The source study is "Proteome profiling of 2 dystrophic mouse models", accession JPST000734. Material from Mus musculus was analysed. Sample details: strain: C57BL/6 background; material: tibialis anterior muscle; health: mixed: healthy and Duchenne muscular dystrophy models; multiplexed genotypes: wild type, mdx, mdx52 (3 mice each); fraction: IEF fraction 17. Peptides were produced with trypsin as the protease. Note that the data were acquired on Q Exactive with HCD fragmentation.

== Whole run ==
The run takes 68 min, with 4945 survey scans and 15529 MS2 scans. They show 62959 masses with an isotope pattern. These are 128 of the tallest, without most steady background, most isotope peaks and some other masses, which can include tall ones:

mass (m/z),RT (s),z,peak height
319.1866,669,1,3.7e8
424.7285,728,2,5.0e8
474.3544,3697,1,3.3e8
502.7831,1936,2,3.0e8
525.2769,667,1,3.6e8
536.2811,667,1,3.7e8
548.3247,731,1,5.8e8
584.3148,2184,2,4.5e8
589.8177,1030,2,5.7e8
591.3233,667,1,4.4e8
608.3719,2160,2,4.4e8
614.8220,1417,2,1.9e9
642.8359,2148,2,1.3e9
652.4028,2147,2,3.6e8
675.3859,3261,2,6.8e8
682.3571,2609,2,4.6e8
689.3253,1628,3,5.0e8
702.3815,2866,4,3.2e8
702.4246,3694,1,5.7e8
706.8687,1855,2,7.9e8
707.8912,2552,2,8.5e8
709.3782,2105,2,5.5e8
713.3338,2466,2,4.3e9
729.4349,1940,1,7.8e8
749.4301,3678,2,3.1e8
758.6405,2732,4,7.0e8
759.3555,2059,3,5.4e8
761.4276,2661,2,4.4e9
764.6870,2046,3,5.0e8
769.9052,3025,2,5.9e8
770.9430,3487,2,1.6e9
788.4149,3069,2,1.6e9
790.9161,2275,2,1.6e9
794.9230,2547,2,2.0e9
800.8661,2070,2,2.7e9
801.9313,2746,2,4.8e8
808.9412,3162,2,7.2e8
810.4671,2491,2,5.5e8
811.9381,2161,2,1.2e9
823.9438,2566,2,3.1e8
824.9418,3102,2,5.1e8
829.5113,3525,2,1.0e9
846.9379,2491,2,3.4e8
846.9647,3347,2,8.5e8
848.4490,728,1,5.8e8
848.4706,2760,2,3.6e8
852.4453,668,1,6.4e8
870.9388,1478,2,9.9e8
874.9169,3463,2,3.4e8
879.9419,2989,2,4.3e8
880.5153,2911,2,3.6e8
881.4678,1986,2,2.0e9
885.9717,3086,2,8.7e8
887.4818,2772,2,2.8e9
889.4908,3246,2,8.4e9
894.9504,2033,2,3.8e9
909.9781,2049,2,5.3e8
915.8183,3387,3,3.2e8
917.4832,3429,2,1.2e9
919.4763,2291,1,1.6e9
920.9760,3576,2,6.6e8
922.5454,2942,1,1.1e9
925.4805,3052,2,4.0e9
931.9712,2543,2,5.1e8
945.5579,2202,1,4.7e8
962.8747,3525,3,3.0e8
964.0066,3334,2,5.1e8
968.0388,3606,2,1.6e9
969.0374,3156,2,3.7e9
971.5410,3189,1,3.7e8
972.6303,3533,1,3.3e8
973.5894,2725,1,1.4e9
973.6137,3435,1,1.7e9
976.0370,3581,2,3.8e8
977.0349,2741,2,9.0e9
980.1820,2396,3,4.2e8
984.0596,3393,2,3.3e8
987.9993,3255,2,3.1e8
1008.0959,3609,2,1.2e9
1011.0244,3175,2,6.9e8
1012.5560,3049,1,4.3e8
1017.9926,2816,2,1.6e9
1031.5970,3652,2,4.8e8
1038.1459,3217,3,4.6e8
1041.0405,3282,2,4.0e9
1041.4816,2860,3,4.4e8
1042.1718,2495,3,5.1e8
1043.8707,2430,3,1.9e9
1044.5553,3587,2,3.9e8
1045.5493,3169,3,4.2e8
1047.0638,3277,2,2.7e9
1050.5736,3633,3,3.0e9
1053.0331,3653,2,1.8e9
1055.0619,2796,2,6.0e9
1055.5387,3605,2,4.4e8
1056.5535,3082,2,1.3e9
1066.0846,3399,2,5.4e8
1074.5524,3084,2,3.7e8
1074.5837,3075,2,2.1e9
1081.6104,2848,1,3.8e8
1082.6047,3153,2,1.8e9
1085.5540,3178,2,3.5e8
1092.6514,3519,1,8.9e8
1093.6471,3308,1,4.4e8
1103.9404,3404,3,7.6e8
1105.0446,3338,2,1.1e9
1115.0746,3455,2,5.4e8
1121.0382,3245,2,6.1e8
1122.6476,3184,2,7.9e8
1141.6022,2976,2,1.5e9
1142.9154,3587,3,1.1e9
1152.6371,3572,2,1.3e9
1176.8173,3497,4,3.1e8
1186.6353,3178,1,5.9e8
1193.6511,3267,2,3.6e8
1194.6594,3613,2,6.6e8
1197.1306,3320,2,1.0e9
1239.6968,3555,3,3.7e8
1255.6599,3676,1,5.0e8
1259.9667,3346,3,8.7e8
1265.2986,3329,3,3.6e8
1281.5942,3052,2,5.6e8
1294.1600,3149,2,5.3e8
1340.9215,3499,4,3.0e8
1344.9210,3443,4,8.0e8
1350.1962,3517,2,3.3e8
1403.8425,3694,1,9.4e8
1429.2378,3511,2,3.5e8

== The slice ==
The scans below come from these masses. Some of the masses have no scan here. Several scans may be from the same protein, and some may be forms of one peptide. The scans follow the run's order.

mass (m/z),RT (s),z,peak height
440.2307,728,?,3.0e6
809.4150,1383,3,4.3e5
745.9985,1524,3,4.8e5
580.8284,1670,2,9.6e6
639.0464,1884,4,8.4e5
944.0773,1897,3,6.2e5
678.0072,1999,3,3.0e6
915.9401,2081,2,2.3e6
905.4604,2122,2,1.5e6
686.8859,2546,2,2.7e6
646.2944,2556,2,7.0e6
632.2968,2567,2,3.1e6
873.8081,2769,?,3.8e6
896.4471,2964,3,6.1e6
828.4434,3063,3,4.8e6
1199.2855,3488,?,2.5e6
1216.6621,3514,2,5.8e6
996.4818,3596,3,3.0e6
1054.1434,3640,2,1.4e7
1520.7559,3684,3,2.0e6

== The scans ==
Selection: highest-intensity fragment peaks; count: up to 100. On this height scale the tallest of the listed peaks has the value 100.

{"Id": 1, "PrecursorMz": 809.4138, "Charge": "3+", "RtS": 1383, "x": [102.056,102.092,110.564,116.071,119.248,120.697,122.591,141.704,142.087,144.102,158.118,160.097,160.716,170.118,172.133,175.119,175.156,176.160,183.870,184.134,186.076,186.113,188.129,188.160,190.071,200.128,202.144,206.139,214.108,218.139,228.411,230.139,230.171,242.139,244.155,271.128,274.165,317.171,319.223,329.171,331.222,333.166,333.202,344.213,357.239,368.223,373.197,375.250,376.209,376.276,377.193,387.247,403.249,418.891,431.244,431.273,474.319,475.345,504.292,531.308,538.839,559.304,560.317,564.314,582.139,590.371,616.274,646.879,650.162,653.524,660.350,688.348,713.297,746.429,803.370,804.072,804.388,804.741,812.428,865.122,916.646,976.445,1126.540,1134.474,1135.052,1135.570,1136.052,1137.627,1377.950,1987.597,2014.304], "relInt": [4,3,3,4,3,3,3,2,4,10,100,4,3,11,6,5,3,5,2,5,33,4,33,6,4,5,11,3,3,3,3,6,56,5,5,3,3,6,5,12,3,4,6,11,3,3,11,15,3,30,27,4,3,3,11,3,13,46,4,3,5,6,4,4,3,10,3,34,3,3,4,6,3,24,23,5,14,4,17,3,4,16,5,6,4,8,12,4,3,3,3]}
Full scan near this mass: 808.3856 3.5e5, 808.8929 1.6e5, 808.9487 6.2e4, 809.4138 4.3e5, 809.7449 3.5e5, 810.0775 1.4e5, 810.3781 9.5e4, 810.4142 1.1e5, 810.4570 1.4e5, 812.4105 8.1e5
Annotation:
* 376.276 = y1
* 475.345 = y2
* 590.371 = y3
* 474.319 = y4++
* 538.839 = y5++
* 646.879 = y7++
* 812.428 = y10++
* 344.213 = b1
* 431.244 = b2
* 559.304 = b3
* 688.348 = b4
* 803.370 = b5
* 1134.474 = b8
* 976.445 = b13++
* 403.249 = a2
* 531.308 = a3
* 660.350 = a4
* 102.056 = immonium E
* 230.171 = whole tag
Ranking:
1. (tmt)-NSQEDSEDSEEK(tmt)DVK(tmt)	0.99
Source protein: Nuclear ubiquitous casein and cyclin-dependent kinase substrate 1 (Nucks1, Q80XU3)

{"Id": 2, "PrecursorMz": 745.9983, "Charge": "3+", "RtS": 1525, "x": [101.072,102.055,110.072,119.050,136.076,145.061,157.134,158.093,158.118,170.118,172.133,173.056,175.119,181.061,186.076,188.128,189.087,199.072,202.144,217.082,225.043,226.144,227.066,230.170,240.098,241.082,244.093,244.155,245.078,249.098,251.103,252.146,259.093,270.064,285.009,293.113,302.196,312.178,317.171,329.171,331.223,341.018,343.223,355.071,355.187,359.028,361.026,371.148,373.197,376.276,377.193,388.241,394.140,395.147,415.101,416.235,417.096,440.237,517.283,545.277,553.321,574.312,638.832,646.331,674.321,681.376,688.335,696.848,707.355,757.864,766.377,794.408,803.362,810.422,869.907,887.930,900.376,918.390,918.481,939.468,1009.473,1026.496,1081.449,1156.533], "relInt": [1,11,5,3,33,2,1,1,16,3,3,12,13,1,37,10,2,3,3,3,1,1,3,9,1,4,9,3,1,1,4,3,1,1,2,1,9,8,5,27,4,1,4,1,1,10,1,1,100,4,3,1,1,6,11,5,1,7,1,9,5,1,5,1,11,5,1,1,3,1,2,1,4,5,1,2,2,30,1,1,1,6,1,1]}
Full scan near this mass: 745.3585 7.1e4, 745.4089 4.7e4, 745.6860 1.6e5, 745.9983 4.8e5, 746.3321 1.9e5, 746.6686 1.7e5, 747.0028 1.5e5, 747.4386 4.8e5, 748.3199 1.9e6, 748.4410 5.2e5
Annotation:
* 175.119 = y1
* 312.178 = y2
* 440.237 = y3
* 553.321 = y4
* 681.376 = y5
* 810.422 = y6
* 939.468 = y7
* 1026.496 = y8
* 416.235 = b2
* 545.277 = b3
* 674.321 = b4
* 803.362 = b5
* 918.390 = b6
* 1081.449 = b7
* 158.093 = y1-NH3
* 1009.473 = y8-NH3
* 900.376 = b6-H2O
* 388.241 = a2
* 517.283 = a3
* 101.072 = immonium Q
* 102.055 = immonium E
* 110.072 = immonium H
* 136.076 = immonium Y
* 230.170 = whole tag
Ranking:
1. (tmt)-GEEEEDYESEEQLQHR	0.99
Source protein: Ubiquinone biosynthesis protein COQ9, mitochondrial (Coq9, Q8K1Z0)

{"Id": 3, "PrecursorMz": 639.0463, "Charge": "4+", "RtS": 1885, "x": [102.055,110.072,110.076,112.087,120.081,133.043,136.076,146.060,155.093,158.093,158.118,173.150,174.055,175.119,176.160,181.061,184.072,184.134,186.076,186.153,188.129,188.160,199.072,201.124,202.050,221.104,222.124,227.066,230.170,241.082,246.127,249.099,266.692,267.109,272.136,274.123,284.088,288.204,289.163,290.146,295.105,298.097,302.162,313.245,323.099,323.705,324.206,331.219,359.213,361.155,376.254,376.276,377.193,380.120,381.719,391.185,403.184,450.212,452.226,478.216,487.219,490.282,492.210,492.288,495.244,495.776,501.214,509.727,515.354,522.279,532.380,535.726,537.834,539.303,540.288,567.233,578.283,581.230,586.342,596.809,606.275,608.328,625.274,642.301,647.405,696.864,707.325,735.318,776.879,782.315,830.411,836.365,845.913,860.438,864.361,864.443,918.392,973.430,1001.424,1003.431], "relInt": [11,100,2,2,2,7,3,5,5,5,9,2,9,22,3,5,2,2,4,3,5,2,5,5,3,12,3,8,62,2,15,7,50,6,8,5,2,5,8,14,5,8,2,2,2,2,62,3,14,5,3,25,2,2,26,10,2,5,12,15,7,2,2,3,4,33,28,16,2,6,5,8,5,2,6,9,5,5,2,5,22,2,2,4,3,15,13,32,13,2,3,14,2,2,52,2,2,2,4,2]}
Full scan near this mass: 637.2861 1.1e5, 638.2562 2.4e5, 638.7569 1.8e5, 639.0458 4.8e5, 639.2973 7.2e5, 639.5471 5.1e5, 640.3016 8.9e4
Annotation:
* 376.276 = y1
* 532.380 = y2
* 266.692 = y2++
* 647.405 = y3
* 324.206 = y3++
* 381.719 = y4++
* 495.776 = y6++
* 596.809 = y8++
* 696.864 = y10++
* 776.879 = y11++
* 606.275 = b3
* 735.318 = b4
* 864.361 = b5
* 1001.424 = b6
* 501.214 = b6++
* 581.230 = b7++
* 782.315 = b11++
* 515.354 = y2-NH3
* 860.438 = y5-NH3
* 492.210 = b6-H2O++
* 578.283 = a3
* 707.325 = a4
* 836.365 = a5
* 973.430 = a6
* 201.124 = int LS
* 246.127 = int C(cam)L-CO
* 249.099 = int EH-H2O
* 267.109 = int EH
* 272.136 = int DR
* 274.123 = int C(cam)L
* 298.097 = int HC(cam)
* 361.155 = int C(cam)LS
* 403.184 = int LSSD
* 102.055 = immonium E
* 110.072 = immonium H
* 112.087 = immonium R-NH3
* 133.043 = immonium C(cam)
* 230.170 = whole tag
Ranking:
1. (tmt)-C(cam)SQ(deam)EEHC(cam)LSSDLDDDRK(tmt)	0.80
Source protein: LIM and cysteine-rich domains protein 1 (Lmcd1, Q8VEE1), if the peptide is right

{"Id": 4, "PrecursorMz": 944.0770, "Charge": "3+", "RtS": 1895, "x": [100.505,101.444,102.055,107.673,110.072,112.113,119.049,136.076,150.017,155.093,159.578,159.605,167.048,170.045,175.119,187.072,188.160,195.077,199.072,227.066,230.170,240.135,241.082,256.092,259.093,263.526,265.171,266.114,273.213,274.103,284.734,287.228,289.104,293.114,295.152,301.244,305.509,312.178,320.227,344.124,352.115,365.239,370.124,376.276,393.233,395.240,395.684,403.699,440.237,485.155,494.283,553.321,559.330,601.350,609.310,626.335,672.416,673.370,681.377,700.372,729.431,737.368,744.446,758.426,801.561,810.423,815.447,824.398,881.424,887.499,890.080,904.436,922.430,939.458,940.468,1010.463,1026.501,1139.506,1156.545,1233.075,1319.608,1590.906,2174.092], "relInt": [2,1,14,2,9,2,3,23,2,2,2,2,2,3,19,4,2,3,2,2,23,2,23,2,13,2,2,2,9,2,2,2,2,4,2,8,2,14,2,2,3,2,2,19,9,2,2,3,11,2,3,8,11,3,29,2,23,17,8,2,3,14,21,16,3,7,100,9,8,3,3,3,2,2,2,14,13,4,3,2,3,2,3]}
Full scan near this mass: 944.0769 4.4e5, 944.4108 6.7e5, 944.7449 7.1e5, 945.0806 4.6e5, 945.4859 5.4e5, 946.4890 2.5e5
Against scan 2, this peptide measures about 594.24 Da heavier. The peaks in common include that scan's y1, y2, y3, y4, y5, y6, y7 and y8. Moved by the same mass: scan 2's b2 to 1010.463 (b7 here), b3 to 1139.506 (b8 here).
Annotation:
* 175.119 = y1
* 312.178 = y2
* 440.237 = y3
* 553.321 = y4
* 681.377 = y5
* 810.423 = y6
* 939.458 = y7
* 1026.501 = y8
* 393.233 = b1
* 494.283 = b2
* 609.310 = b3
* 737.368 = b4
* 824.398 = b5
* 881.424 = b6
* 1010.463 = b7
* 1139.506 = b8
* 295.152 = y2-NH3
* 365.239 = a1
* 256.092 = int SGE-H2O
* 274.103 = int SGE
* 102.055 = immonium E
* 110.072 = immonium H
* 136.076 = immonium Y
* 230.170 = whole tag
* 940.468 = y7 isotope
Ranking:
1. (tmt)-YTDQSGEEEEDYESEEQLQHR	0.99
Source protein: Ubiquinone biosynthesis protein COQ9, mitochondrial (Coq9, Q8K1Z0)

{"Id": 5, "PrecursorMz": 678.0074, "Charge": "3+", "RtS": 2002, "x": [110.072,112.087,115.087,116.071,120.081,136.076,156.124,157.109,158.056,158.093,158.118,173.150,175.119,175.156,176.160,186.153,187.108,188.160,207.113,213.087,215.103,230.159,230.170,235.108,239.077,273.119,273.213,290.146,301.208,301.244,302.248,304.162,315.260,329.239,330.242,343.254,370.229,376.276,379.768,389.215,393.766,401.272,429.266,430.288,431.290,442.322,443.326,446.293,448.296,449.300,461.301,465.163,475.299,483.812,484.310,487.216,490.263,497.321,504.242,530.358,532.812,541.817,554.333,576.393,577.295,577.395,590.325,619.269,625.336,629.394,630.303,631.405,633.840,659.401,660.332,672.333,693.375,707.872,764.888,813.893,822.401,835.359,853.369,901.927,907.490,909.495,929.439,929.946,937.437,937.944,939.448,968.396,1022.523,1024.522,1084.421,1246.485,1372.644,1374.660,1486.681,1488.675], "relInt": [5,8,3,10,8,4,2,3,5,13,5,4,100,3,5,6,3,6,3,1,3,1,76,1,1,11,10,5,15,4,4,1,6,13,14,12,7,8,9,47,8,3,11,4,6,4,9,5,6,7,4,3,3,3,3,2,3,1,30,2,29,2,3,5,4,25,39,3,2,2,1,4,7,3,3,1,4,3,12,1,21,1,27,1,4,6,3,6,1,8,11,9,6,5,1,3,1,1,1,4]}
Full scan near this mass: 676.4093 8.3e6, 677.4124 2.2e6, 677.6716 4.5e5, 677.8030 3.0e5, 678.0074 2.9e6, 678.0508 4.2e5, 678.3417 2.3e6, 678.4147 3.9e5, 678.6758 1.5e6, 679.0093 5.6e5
Annotation:
* 175.119 = y1
* 290.146 = y2
* 389.215 = y3
* 504.242 = y4
* 619.269 = y5
* 853.369 = y7
* 968.396 = y8
* 1246.485 = y10
* 301.208 = b1
* 429.266 = b2
* 393.766 = b3++
* 475.299 = b4++
* 532.812 = b5++
* 590.325 = b6++
* 633.840 = b7++
* 764.888 = b9++
* 822.401 = b10++
* 157.109 = y1-H2O
* 158.093 = y1-NH3
* 273.119 = y2-NH3
* 487.216 = y4-NH3
* 835.359 = y7-H2O
* 813.893 = b10-NH3++
* 273.213 = a1
* 401.272 = a2
* 672.333 = prec-NH3+++
* 187.108 = int DV-CO
* 207.113 = int SF-CO
* 215.103 = int DV
* 235.108 = int SF
* 465.163 = int DDSF
* 112.087 = immonium R-NH3
* 120.081 = immonium F
* 136.076 = immonium Y
* 230.170 = whole tag
Ranking:
1. (tmt)-AQK(tmt)YDDSFDDVDR	0.99
Source protein: Mitogen-activated protein kinase 12 (Mapk12, O08911)

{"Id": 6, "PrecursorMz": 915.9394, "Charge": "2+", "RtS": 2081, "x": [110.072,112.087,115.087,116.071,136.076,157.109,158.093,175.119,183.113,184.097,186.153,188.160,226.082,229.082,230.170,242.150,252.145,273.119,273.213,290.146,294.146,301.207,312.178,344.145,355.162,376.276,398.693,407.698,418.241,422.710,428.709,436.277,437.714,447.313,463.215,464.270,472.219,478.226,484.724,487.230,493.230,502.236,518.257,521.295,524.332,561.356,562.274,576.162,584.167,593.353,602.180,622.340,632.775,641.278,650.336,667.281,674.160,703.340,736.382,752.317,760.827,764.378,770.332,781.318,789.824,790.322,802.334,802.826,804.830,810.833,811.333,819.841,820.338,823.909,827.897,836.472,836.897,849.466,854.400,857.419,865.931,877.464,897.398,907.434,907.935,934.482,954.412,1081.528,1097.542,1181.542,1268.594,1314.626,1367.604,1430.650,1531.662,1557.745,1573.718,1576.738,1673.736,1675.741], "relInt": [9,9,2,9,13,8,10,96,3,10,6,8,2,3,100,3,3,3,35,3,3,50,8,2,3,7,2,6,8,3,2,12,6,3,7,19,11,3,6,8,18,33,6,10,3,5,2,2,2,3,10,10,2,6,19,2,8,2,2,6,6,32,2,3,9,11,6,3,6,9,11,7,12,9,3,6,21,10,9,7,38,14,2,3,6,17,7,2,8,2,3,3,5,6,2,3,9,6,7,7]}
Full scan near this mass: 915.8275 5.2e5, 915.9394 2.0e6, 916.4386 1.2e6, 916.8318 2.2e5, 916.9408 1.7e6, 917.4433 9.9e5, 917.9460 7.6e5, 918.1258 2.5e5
Annotation:
* 175.119 = y1
* 290.146 = y2
* 518.257 = y3
* 897.398 = y6
* 954.412 = y7
* 1181.542 = y9
* 1367.604 = y11
* 301.207 = b1
* 464.270 = b2
* 521.295 = b3
* 650.336 = b4
* 764.378 = b5
* 877.464 = b6
* 934.482 = b7
* 1097.542 = b8
* 157.109 = y1-H2O
* 158.093 = y1-NH3
* 273.119 = y2-NH3
* 273.213 = a1
* 436.277 = a2
* 622.340 = a4
* 736.382 = a5
* 849.466 = a6
* 907.434 = prec-NH3++
* 112.087 = immonium R-NH3
* 136.076 = immonium Y
* 230.170 = whole tag
* 907.935 = prec-NH3++ isotope
Ranking:
1. (tmt)-AYGENIGYSEK(succ)DR	0.90
Source protein: Sodium/potassium-transporting ATPase subunit beta-1 (Atp1b1, P14094)

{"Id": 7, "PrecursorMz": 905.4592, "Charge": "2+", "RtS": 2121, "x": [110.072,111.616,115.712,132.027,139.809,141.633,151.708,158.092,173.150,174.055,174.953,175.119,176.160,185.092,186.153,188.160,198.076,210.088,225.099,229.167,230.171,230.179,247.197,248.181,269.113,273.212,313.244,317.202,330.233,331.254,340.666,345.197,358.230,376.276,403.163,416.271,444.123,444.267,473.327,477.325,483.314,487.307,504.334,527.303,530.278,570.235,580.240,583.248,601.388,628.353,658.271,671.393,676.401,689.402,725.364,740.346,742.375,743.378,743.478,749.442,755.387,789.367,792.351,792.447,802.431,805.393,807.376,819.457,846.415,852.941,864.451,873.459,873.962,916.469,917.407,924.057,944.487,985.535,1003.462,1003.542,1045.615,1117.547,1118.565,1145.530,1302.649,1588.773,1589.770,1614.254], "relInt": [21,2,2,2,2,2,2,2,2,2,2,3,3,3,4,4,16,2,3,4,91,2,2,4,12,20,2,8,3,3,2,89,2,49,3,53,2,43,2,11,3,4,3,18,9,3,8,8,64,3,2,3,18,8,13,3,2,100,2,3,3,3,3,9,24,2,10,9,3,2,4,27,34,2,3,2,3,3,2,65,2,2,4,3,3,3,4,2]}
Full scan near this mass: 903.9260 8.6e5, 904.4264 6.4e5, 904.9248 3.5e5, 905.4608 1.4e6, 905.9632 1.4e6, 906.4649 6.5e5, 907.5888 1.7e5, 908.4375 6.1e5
Annotation:
* 376.276 = y1
* 504.334 = y2
* 601.388 = y3
* 819.457 = y4
* 1003.542 = y6
* 1118.565 = y7
* 345.197 = b1
* 444.267 = b2
* 807.376 = b5
* 487.307 = y2-NH3
* 802.431 = y4-NH3
* 985.535 = y6-H2O
* 1302.649 = y9-CH4SO
* 527.303 = b3-CH4SO
* 628.353 = b4-CH4SO
* 743.378 = b5-CH4SO
* 789.367 = b5-H2O
* 1145.530 = b8-CH4SO
* 317.202 = a1
* 416.271 = a2
* 873.459 = prec-CH4SO++
* 185.092 = int PS
* 403.163 = int PSW(diox)
* 230.171 = whole tag
* 873.962 = prec-CH4SO++ isotope
Ranking:
1. (tmt)-DVM(ox)TDPSW(diox)PQK(tmt)	0.90
Source protein: Collagen alpha-1(XV) chain (Col15a1, O35206)

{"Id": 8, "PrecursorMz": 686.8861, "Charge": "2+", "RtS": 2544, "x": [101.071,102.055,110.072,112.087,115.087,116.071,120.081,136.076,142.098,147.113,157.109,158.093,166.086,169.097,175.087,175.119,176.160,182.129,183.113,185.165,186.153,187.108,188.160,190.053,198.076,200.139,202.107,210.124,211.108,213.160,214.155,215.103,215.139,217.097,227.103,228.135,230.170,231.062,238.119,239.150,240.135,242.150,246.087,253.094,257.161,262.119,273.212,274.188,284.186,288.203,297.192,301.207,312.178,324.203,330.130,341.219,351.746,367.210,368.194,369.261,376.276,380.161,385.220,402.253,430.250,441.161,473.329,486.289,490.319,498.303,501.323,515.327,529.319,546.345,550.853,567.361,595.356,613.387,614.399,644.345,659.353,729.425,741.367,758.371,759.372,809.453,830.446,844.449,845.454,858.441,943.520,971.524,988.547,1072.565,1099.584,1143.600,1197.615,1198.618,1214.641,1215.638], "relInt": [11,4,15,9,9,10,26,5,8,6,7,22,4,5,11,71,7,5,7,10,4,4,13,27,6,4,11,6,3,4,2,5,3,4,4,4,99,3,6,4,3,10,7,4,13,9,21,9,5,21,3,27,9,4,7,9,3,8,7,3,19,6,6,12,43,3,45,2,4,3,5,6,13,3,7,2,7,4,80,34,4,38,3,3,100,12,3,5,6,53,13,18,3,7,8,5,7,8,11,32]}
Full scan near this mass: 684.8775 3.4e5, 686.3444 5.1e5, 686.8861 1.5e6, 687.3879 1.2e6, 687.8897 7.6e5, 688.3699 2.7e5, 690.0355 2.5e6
Annotation:
* 175.119 = y1
* 274.188 = y2
* 515.327 = y4
* 614.399 = y5
* 729.425 = y6
* 844.449 = y7
* 943.520 = y8
* 1072.565 = y9
* 301.207 = b1
* 430.250 = b2
* 529.319 = b3
* 644.345 = b4
* 759.372 = b5
* 858.441 = b6
* 971.524 = b7
* 1099.584 = b8
* 157.109 = y1-H2O
* 158.093 = y1-NH3
* 257.161 = y2-NH3
* 385.220 = y3-NH3
* 498.303 = y4-NH3
* 741.367 = b5-H2O
* 273.212 = a1
* 501.323 = a3
* 830.446 = a6
* 185.165 = int VI-CO
* 187.108 = int VD-CO
* 200.139 = int QV-CO
* 213.160 = int VI
* 214.155 = int IQ-CO
* 215.103 = int VD
* 228.135 = int QV
* 231.062 = int DD
* 242.150 = int IQ
* 330.130 = int VDD
* 341.219 = int VIQ
* 101.071 = immonium Q
* 102.055 = immonium E
* 112.087 = immonium R-NH3
* 230.170 = whole tag
* 845.454 = y7 isotope
Ranking:
1. (tmt)-AEVDDVIQVR	0.99
Source protein: Coagulation factor V (F5, O88783)

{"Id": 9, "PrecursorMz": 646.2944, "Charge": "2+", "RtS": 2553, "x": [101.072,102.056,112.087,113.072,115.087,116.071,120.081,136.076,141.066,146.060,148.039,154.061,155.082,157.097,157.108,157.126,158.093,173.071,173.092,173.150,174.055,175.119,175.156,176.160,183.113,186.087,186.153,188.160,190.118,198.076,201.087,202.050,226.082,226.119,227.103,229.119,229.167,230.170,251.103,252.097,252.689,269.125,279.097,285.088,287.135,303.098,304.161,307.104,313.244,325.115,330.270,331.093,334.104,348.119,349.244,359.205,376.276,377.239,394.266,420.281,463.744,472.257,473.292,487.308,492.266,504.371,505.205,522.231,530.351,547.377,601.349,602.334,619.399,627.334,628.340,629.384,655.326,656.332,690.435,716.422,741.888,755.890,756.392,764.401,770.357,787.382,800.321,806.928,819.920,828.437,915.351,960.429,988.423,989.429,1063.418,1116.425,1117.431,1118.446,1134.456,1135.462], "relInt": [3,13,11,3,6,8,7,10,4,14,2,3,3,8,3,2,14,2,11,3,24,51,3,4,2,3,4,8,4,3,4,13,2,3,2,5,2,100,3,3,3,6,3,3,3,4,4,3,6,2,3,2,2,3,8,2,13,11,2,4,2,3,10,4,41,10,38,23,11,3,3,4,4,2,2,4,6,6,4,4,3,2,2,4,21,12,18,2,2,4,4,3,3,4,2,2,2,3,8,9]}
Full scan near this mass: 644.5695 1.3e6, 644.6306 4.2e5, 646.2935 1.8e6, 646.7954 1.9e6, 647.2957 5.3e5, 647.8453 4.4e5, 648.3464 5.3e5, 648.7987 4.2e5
Annotation:
* 175.119 = y1
* 304.161 = y2
* 522.231 = y3
* 800.321 = y5
* 915.351 = y6
* 377.239 = b1
* 492.266 = b2
* 655.326 = b3
* 770.357 = b4
* 988.423 = b5
* 157.108 = y1-H2O
* 158.093 = y1-NH3
* 287.135 = y2-NH3
* 505.205 = y3-NH3
* 349.244 = a1
* 627.334 = a3
* 960.429 = a5
* 102.056 = immonium E
* 112.087 = immonium R-NH3
* 120.081 = immonium F
* 136.076 = immonium Y
* 230.170 = whole tag
Ranking:
1. (tmt)-FDYDW(diox)ER	0.90
Source protein: Ubiquitin carboxyl-terminal hydrolase 9X (Usp9x, P70398) (or a close relative)

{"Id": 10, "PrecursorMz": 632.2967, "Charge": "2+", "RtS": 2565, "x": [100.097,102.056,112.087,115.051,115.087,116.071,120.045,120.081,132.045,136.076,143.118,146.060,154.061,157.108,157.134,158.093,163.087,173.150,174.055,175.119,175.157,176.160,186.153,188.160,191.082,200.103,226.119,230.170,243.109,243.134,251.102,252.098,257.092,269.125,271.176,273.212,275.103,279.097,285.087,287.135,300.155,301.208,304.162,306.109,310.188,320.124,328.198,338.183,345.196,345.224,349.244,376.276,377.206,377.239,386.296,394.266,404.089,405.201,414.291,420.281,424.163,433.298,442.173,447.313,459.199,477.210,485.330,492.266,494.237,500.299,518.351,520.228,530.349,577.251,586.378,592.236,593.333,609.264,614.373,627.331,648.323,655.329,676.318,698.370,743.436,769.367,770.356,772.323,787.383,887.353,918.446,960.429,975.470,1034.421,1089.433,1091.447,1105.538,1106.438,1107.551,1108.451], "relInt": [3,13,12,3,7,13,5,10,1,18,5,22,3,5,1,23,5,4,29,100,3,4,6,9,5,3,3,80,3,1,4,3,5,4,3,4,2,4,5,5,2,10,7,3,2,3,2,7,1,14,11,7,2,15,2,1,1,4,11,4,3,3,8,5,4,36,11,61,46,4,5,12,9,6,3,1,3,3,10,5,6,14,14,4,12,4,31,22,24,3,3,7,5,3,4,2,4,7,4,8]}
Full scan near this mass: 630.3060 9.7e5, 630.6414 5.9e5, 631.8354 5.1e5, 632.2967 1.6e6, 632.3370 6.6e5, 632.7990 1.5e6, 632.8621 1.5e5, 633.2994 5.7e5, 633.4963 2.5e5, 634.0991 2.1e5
Relative to scan 9, this peptide measures about 28.00 Da lighter. Shared peaks include scan 9's b1, b2, b3, b4, y1 and y2. Moved by the same mass: that scan's b5 to 960.429, y3 to 494.237, y5 to 772.323, y6 to 887.353.
Annotation:
* 175.119 = y1
* 304.162 = y2
* 494.237 = y3
* 609.264 = y4
* 772.323 = y5
* 887.353 = y6
* 377.239 = b1
* 492.266 = b2
* 655.329 = b3
* 770.356 = b4
* 960.429 = b5
* 157.108 = y1-H2O
* 158.093 = y1-NH3
* 287.135 = y2-NH3
* 477.210 = y3-NH3
* 592.236 = y4-NH3
* 349.244 = a1
* 627.331 = a3
* 251.102 = int DY-CO
* 279.097 = int DY
* 306.109 = int DW(kyn)
* 320.124 = int W(kyn)E
* 102.056 = immonium E
* 112.087 = immonium R-NH3
* 120.081 = immonium F
* 136.076 = immonium Y
* 230.170 = whole tag
Ranking:
1. (tmt)-FDYDW(kyn)ER	0.90
Source protein: Ubiquitin carboxyl-terminal hydrolase 9X (Usp9x, P70398) (or a close relative)

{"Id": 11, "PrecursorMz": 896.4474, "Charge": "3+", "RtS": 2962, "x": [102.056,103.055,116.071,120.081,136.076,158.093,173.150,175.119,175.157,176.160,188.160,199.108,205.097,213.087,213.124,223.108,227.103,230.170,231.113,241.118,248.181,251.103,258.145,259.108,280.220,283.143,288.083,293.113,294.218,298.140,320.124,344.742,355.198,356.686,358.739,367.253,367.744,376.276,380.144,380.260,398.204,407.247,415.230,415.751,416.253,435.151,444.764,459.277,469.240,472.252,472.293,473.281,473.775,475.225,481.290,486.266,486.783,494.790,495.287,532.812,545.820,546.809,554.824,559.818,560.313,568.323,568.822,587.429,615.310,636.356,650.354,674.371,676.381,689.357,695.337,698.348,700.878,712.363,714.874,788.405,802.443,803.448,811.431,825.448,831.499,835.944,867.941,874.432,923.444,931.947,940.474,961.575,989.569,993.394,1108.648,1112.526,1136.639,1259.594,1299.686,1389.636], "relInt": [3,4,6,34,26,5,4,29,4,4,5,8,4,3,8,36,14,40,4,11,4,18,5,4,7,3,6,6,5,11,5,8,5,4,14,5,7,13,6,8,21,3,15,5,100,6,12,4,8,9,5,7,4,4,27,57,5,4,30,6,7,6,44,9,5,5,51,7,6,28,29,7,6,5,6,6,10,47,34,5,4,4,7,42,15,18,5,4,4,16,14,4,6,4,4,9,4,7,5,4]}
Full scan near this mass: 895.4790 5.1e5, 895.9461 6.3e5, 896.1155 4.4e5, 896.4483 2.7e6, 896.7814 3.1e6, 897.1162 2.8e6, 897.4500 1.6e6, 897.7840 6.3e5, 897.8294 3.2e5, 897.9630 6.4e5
Annotation:
* 175.119 = y1
* 415.230 = y3
* 486.266 = y4
* 615.310 = y5
* 712.363 = y6
* 356.686 = y6++
* 825.448 = y7
* 940.474 = y8
* 1112.526 = y10
* 1259.594 = y11
* 587.429 = b1
* 294.218 = b1++
* 358.739 = b2++
* 831.499 = b3
* 416.253 = b3++
* 444.764 = b4++
* 989.569 = b5
* 495.287 = b5++
* 1136.639 = b6
* 568.822 = b6++
* 650.354 = b7++
* 714.874 = b8++
* 788.405 = b9++
* 874.432 = b11++
* 931.947 = b12++
* 158.093 = y1-NH3
* 398.204 = y3-NH3
* 469.240 = y4-NH3
* 695.337 = y6-NH3
* 923.444 = y8-NH3
* 407.247 = b3-H2O++
* 559.818 = b6-H2O++
* 560.313 = b6-NH3++
* 961.575 = a5
* 1108.648 = a6
* 199.108 = int PE-CO
* 205.097 = int FG
* 213.124 = int PE(me)-CO
* 223.108 = int PE(me)-H2O
* 227.103 = int PE
* 241.118 = int PE(me)
* 288.083 = int GDD
* 293.113 = int YE
* 298.140 = int PEA
* 320.124 = int FGD
* 435.151 = int FGDD
* 102.056 = immonium E
* 120.081 = immonium F
* 136.076 = immonium Y
* 230.170 = whole tag
Ranking:
1. (tmt)-K(tmt)EDGTFYEFGDDIPEAPE(me)R	0.90
Source protein: Asparagine--tRNA ligase, cytoplasmic (Nars1, Q8BP47)

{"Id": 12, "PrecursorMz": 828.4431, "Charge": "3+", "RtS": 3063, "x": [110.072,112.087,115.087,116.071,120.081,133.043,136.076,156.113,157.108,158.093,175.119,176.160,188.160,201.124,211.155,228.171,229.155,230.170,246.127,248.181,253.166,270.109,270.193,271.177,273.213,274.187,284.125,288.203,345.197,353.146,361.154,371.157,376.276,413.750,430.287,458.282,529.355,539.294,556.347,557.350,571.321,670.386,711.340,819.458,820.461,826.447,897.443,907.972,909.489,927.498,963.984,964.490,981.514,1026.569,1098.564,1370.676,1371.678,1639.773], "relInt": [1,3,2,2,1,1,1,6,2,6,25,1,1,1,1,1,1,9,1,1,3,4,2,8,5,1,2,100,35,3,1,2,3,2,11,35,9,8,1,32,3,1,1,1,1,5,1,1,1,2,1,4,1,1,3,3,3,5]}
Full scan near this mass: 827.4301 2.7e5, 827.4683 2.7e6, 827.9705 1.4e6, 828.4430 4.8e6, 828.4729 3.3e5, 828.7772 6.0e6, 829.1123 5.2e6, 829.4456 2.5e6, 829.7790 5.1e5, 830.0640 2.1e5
Annotation:
* 175.119 = y1
* 288.203 = y2
* 571.321 = y5
* 670.386 = y6
* 413.750 = y7++
* 963.984 = y18++
* 345.197 = b1
* 458.282 = b2
* 557.350 = b3
* 826.447 = b6
* 927.498 = b7
* 1026.569 = b8
* 1098.564 = b19++
* 157.108 = y1-H2O
* 158.093 = y1-NH3
* 270.193 = y2-H2O
* 271.177 = y2-NH3
* 981.514 = y9-NH3
* 909.489 = b7-H2O
* 430.287 = a2
* 529.355 = a3
* 201.124 = int TV
* 270.109 = int PGD
* 284.125 = int PAD
* 361.154 = int TVC(cam)
* 371.157 = int PGDT
* 112.087 = immonium R-NH3
* 133.043 = immonium C(cam)
* 230.170 = whole tag
Ranking:
1. (tmt)-DLVPGDTVC(cam)LSVGDRVPADLR	0.99
Source protein: Calcium-transporting ATPase type 2C member 1 (Atp2c1, Q80XR2)

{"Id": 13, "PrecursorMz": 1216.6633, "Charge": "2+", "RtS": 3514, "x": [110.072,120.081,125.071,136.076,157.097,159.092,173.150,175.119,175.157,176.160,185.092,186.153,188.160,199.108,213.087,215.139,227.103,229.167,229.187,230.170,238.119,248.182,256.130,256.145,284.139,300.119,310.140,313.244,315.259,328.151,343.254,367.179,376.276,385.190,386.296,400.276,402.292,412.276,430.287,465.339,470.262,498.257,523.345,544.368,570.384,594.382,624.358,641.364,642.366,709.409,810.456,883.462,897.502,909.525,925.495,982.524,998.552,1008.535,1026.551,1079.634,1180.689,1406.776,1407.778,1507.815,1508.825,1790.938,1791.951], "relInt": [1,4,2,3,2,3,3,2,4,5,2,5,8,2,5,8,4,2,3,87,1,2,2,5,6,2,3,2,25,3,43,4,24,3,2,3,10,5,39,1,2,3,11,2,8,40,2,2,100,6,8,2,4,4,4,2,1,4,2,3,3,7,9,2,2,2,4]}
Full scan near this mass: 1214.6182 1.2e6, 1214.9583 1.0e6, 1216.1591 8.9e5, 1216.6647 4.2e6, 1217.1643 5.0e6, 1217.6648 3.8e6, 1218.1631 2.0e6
Annotation:
* 376.276 = y1
* 523.345 = y2
* 594.382 = y3
* 709.409 = y4
* 810.456 = y5
* 909.525 = y6
* 1079.634 = y8
* 1406.776 = y11
* 1507.815 = y12
* 343.254 = b1
* 430.287 = b2
* 642.366 = b4
* 925.495 = b6
* 1026.551 = b7
* 412.276 = b2-H2O
* 624.358 = b4-H2O
* 1008.535 = b7-H2O
* 315.259 = a1
* 402.292 = a2
* 897.502 = a6
* 998.552 = a7
* 157.097 = int SP-CO
* 185.092 = int SP
* 199.108 = int TP
* 213.087 = int PD
* 227.103 = int PE
* 256.145 = int PW-CO
* 284.139 = int PW
* 300.119 = int SPD
* 310.140 = int PDP
* 328.151 = int TPE
* 367.179 = int PWT-H2O
* 385.190 = int PWT
* 498.257 = int PETGL
* 120.081 = immonium F
* 159.092 = immonium W
* 230.170 = whole tag
* 1407.778 = y11 isotope
* 1508.825 = y12 isotope
Ranking:
1. (tmt)-LSPDPWTPETGLVTDAFK(tmt)	0.99
Source protein: Fatty acid CoA ligase Acsl3 (Acsl3, Q9CZW4)

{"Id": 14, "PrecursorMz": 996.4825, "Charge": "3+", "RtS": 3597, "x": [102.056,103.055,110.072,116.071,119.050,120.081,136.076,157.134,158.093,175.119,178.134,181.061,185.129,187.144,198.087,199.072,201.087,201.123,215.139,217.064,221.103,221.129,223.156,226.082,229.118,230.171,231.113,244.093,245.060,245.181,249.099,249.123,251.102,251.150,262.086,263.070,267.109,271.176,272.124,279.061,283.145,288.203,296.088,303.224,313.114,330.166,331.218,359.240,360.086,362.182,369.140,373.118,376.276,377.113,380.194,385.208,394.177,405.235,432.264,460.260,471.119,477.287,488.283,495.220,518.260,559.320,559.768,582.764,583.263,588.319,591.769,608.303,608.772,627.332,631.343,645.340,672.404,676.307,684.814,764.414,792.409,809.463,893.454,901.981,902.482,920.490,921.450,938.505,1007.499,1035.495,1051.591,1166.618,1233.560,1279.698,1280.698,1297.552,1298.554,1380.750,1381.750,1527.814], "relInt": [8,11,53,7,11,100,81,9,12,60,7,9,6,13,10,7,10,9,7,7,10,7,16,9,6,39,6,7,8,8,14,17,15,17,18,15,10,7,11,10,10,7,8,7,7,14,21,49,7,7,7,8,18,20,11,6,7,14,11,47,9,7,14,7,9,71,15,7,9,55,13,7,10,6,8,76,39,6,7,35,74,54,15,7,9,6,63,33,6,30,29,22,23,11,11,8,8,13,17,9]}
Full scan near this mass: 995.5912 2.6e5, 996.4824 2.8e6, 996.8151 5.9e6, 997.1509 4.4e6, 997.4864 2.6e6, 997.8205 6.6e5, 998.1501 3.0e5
Annotation:
* 175.119 = y1
* 288.203 = y2
* 359.240 = y3
* 488.283 = y4
* 559.320 = y5
* 672.404 = y6
* 809.463 = y7
* 405.235 = y7++
* 938.505 = y8
* 1051.591 = y9
* 1166.618 = y10
* 1279.698 = y11
* 1380.750 = y12
* 1527.814 = y13
* 764.414 = y13++
* 331.218 = b1
* 460.260 = b2
* 588.319 = b3
* 645.340 = b4
* 792.409 = b5
* 921.450 = b6
* 1035.495 = b7
* 1297.552 = b9
* 158.093 = y1-NH3
* 271.176 = y2-NH3
* 920.490 = y8-H2O
* 631.343 = y11-H2O++
* 627.332 = b4-H2O
* 1233.560 = b9-CH4SO
* 303.224 = a1
* 432.264 = a2
* 893.454 = a6
* 1007.499 = a7
* 157.134 = int IA-CO
* 185.129 = int IA
* 187.144 = int TL-CO
* 201.087 = int AE
* 201.123 = int LD-CO
* 215.139 = int TL
* 221.129 = int FT-CO
* 223.156 = int HI-CO
* 226.082 = int EN-H2O
* 229.118 = int LD
* 231.113 = int FT-H2O
* 244.093 = int EN
* 249.099 = int EH-H2O
* 249.123 = int FT
* 251.150 = int HI
* 262.086 = int NM(ox)
* 263.070 = int M(ox)D
* 267.109 = int EH
* 272.124 = int AEA
* 330.166 = int TLD
* 362.182 = int LEH-H2O
* 377.113 = int NM(ox)D
* 380.194 = int LEH
* 385.208 = int IAEA
* 495.220 = int DLEH
* 102.056 = immonium E
* 110.072 = immonium H
* 120.081 = immonium F
* 136.076 = immonium Y
* 230.171 = whole tag
* 1280.698 = y11 isotope
* 1298.554 = b9 isotope
* 1381.750 = y12 isotope
Ranking:
1. (tmt)-TEQGFENM(ox)DYFTLDLEHIAEALR	0.99
Source protein: E3 ubiquitin-protein ligase TRIM63 (Trim63, Q38HM4)

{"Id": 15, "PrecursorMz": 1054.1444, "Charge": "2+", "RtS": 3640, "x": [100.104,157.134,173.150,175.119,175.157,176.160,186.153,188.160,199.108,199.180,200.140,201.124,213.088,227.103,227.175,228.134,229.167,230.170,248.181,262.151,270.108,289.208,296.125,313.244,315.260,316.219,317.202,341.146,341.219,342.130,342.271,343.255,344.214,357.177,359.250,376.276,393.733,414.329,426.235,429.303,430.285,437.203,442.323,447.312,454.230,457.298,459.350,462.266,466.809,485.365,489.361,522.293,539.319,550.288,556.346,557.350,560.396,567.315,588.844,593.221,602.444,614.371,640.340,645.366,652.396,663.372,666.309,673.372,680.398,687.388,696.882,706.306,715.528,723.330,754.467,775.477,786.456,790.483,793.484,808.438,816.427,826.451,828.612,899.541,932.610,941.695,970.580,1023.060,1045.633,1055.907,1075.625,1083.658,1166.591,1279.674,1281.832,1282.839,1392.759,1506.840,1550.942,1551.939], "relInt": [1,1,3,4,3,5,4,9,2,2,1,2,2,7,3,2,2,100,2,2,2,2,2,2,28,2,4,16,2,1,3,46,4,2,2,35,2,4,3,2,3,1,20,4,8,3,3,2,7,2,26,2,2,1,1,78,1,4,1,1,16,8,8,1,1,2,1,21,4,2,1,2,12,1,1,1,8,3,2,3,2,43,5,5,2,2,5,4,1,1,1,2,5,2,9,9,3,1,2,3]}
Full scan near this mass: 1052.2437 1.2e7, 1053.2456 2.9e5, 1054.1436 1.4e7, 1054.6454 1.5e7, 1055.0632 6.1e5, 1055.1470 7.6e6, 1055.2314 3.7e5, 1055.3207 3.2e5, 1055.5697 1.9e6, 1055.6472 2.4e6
Annotation:
* 376.276 = y1
* 489.361 = y2
* 602.444 = y3
* 715.528 = y4
* 828.612 = y5
* 941.695 = y6
* 1281.832 = y9
* 1550.942 = y12
* 343.255 = b1
* 442.323 = b2
* 557.350 = b3
* 614.371 = b4
* 826.451 = b6
* 1166.591 = b9
* 1279.674 = b10
* 1392.759 = b11
* 359.250 = y1-NH3
* 808.438 = b6-H2O
* 315.260 = a1
* 414.329 = a2
* 1045.633 = prec-NH3++
* 199.108 = int PE-CO
* 199.180 = int II-CO
* 200.140 = int NI-CO
* 213.088 = int PD
* 227.103 = int PE
* 227.175 = int II
* 228.134 = int NI
* 270.108 = int DGP
* 341.146 = int PEN
* 341.219 = int NII
* 342.130 = int DPE
* 357.177 = int ENI
* 454.230 = int PENI
* 567.315 = int PENII
* 666.309 = int PDPENI
* 680.398 = int PENIIL
* 230.170 = whole tag
* 1282.839 = y9 isotope
* 1551.939 = y12 isotope
Ranking:
1. (tmt)-IVDGPDPENIILILK(tmt)	0.99
Source protein: DnaJ heat shock protein family (Hsp40) member C13 (Dnajc13, D4AFX7)

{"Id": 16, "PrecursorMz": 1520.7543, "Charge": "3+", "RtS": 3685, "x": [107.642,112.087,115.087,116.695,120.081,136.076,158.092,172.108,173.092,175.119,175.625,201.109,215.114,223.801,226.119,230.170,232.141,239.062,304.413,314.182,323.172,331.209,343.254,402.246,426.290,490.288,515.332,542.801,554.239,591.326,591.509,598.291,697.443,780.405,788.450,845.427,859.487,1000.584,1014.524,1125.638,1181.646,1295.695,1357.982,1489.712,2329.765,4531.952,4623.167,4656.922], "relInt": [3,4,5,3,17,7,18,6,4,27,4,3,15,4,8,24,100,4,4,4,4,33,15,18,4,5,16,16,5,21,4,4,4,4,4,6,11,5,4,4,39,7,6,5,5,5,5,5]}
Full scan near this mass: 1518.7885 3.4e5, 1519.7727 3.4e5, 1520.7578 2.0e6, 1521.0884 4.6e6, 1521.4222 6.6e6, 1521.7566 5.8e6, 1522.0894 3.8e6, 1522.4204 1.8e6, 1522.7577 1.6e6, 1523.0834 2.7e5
Annotation:
* 175.119 = y1
* 232.141 = y2
* 331.209 = y3
* 402.246 = y4
* 515.332 = y5
* 788.450 = y7
* 859.487 = y8
* 542.801 = y10++
* 1181.646 = y11
* 591.326 = y11++
* 1295.695 = y12
* 343.254 = b1
* 490.288 = b2
* 845.427 = b5
* 158.092 = y1-NH3
* 215.114 = y2-NH3
* 314.182 = y3-NH3
* 426.290 = b2-CH4SO
* 226.119 = int PQ
* 323.172 = int PPQ
* 554.239 = int PPQAC(cam)
* 112.087 = immonium R-NH3
* 120.081 = immonium F
* 136.076 = immonium Y
* 230.170 = whole tag
Ranking:
1. (tmt)-LM(ox)PEEYQGGSFSISNLGM(ox)FGIDEFAAVINPPQAC(cam)ILAVGR	0.90
Source protein: Pyruvate dehydrogenase protein X component, mitochondrial (Pdhx, Q8BKZ9)

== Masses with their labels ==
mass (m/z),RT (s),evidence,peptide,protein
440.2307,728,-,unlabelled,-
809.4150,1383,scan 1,(tmt)-NSQEDSEDSEEK(tmt)DVK(tmt),Nucks1
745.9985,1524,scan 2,(tmt)-GEEEEDYESEEQLQHR,Coq9
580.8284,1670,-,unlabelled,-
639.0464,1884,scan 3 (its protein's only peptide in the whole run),(tmt)-C(cam)SQ(deam)EEHC(cam)LSSDLDDDRK(tmt) (uncertain),"Lmcd1, if the peptide is right (rests on one peptide)"
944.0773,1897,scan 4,(tmt)-YTDQSGEEEEDYESEEQLQHR,Coq9
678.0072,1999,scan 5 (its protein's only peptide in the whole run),(tmt)-AQK(tmt)YDDSFDDVDR,Mapk12 (rests on one peptide)
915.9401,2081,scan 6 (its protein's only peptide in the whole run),(tmt)-AYGENIGYSEK(succ)DR,Atp1b1 (rests on one peptide)
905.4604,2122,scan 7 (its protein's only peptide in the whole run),(tmt)-DVM(ox)TDPSW(diox)PQK(tmt),Col15a1 (rests on one peptide)
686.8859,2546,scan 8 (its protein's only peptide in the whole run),(tmt)-AEVDDVIQVR,F5 (rests on one peptide)
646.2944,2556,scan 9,(tmt)-FDYDW(diox)ER,Usp9x (or a close relative)
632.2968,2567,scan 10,(tmt)-FDYDW(kyn)ER,Usp9x (or a close relative)
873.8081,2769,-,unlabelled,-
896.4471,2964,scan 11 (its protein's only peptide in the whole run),(tmt)-K(tmt)EDGTFYEFGDDIPEAPE(me)R,Nars1 (rests on one peptide)
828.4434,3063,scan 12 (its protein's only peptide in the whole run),(tmt)-DLVPGDTVC(cam)LSVGDRVPADLR,Atp2c1 (rests on one peptide)
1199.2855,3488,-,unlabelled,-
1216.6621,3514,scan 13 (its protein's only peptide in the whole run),(tmt)-LSPDPWTPETGLVTDAFK(tmt),Acsl3 (rests on one peptide)
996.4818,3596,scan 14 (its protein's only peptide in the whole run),(tmt)-TEQGFENM(ox)DYFTLDLEHIAEALR,Trim63 (rests on one peptide)
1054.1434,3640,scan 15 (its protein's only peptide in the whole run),(tmt)-IVDGPDPENIILILK(tmt),Dnajc13 (rests on one peptide)
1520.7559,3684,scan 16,(tmt)-LM(ox)PEEYQGGSFSISNLGM(ox)FGIDEFAAVINPPQAC(cam)ILAVGR,Pdhx

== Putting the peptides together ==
- Scans 2 and 4: 2 peptides of Ubiquinone biosynthesis protein COQ9, mitochondrial (Coq9, Q8K1Z0). These scans cover residues 77-97 of its 313 residues.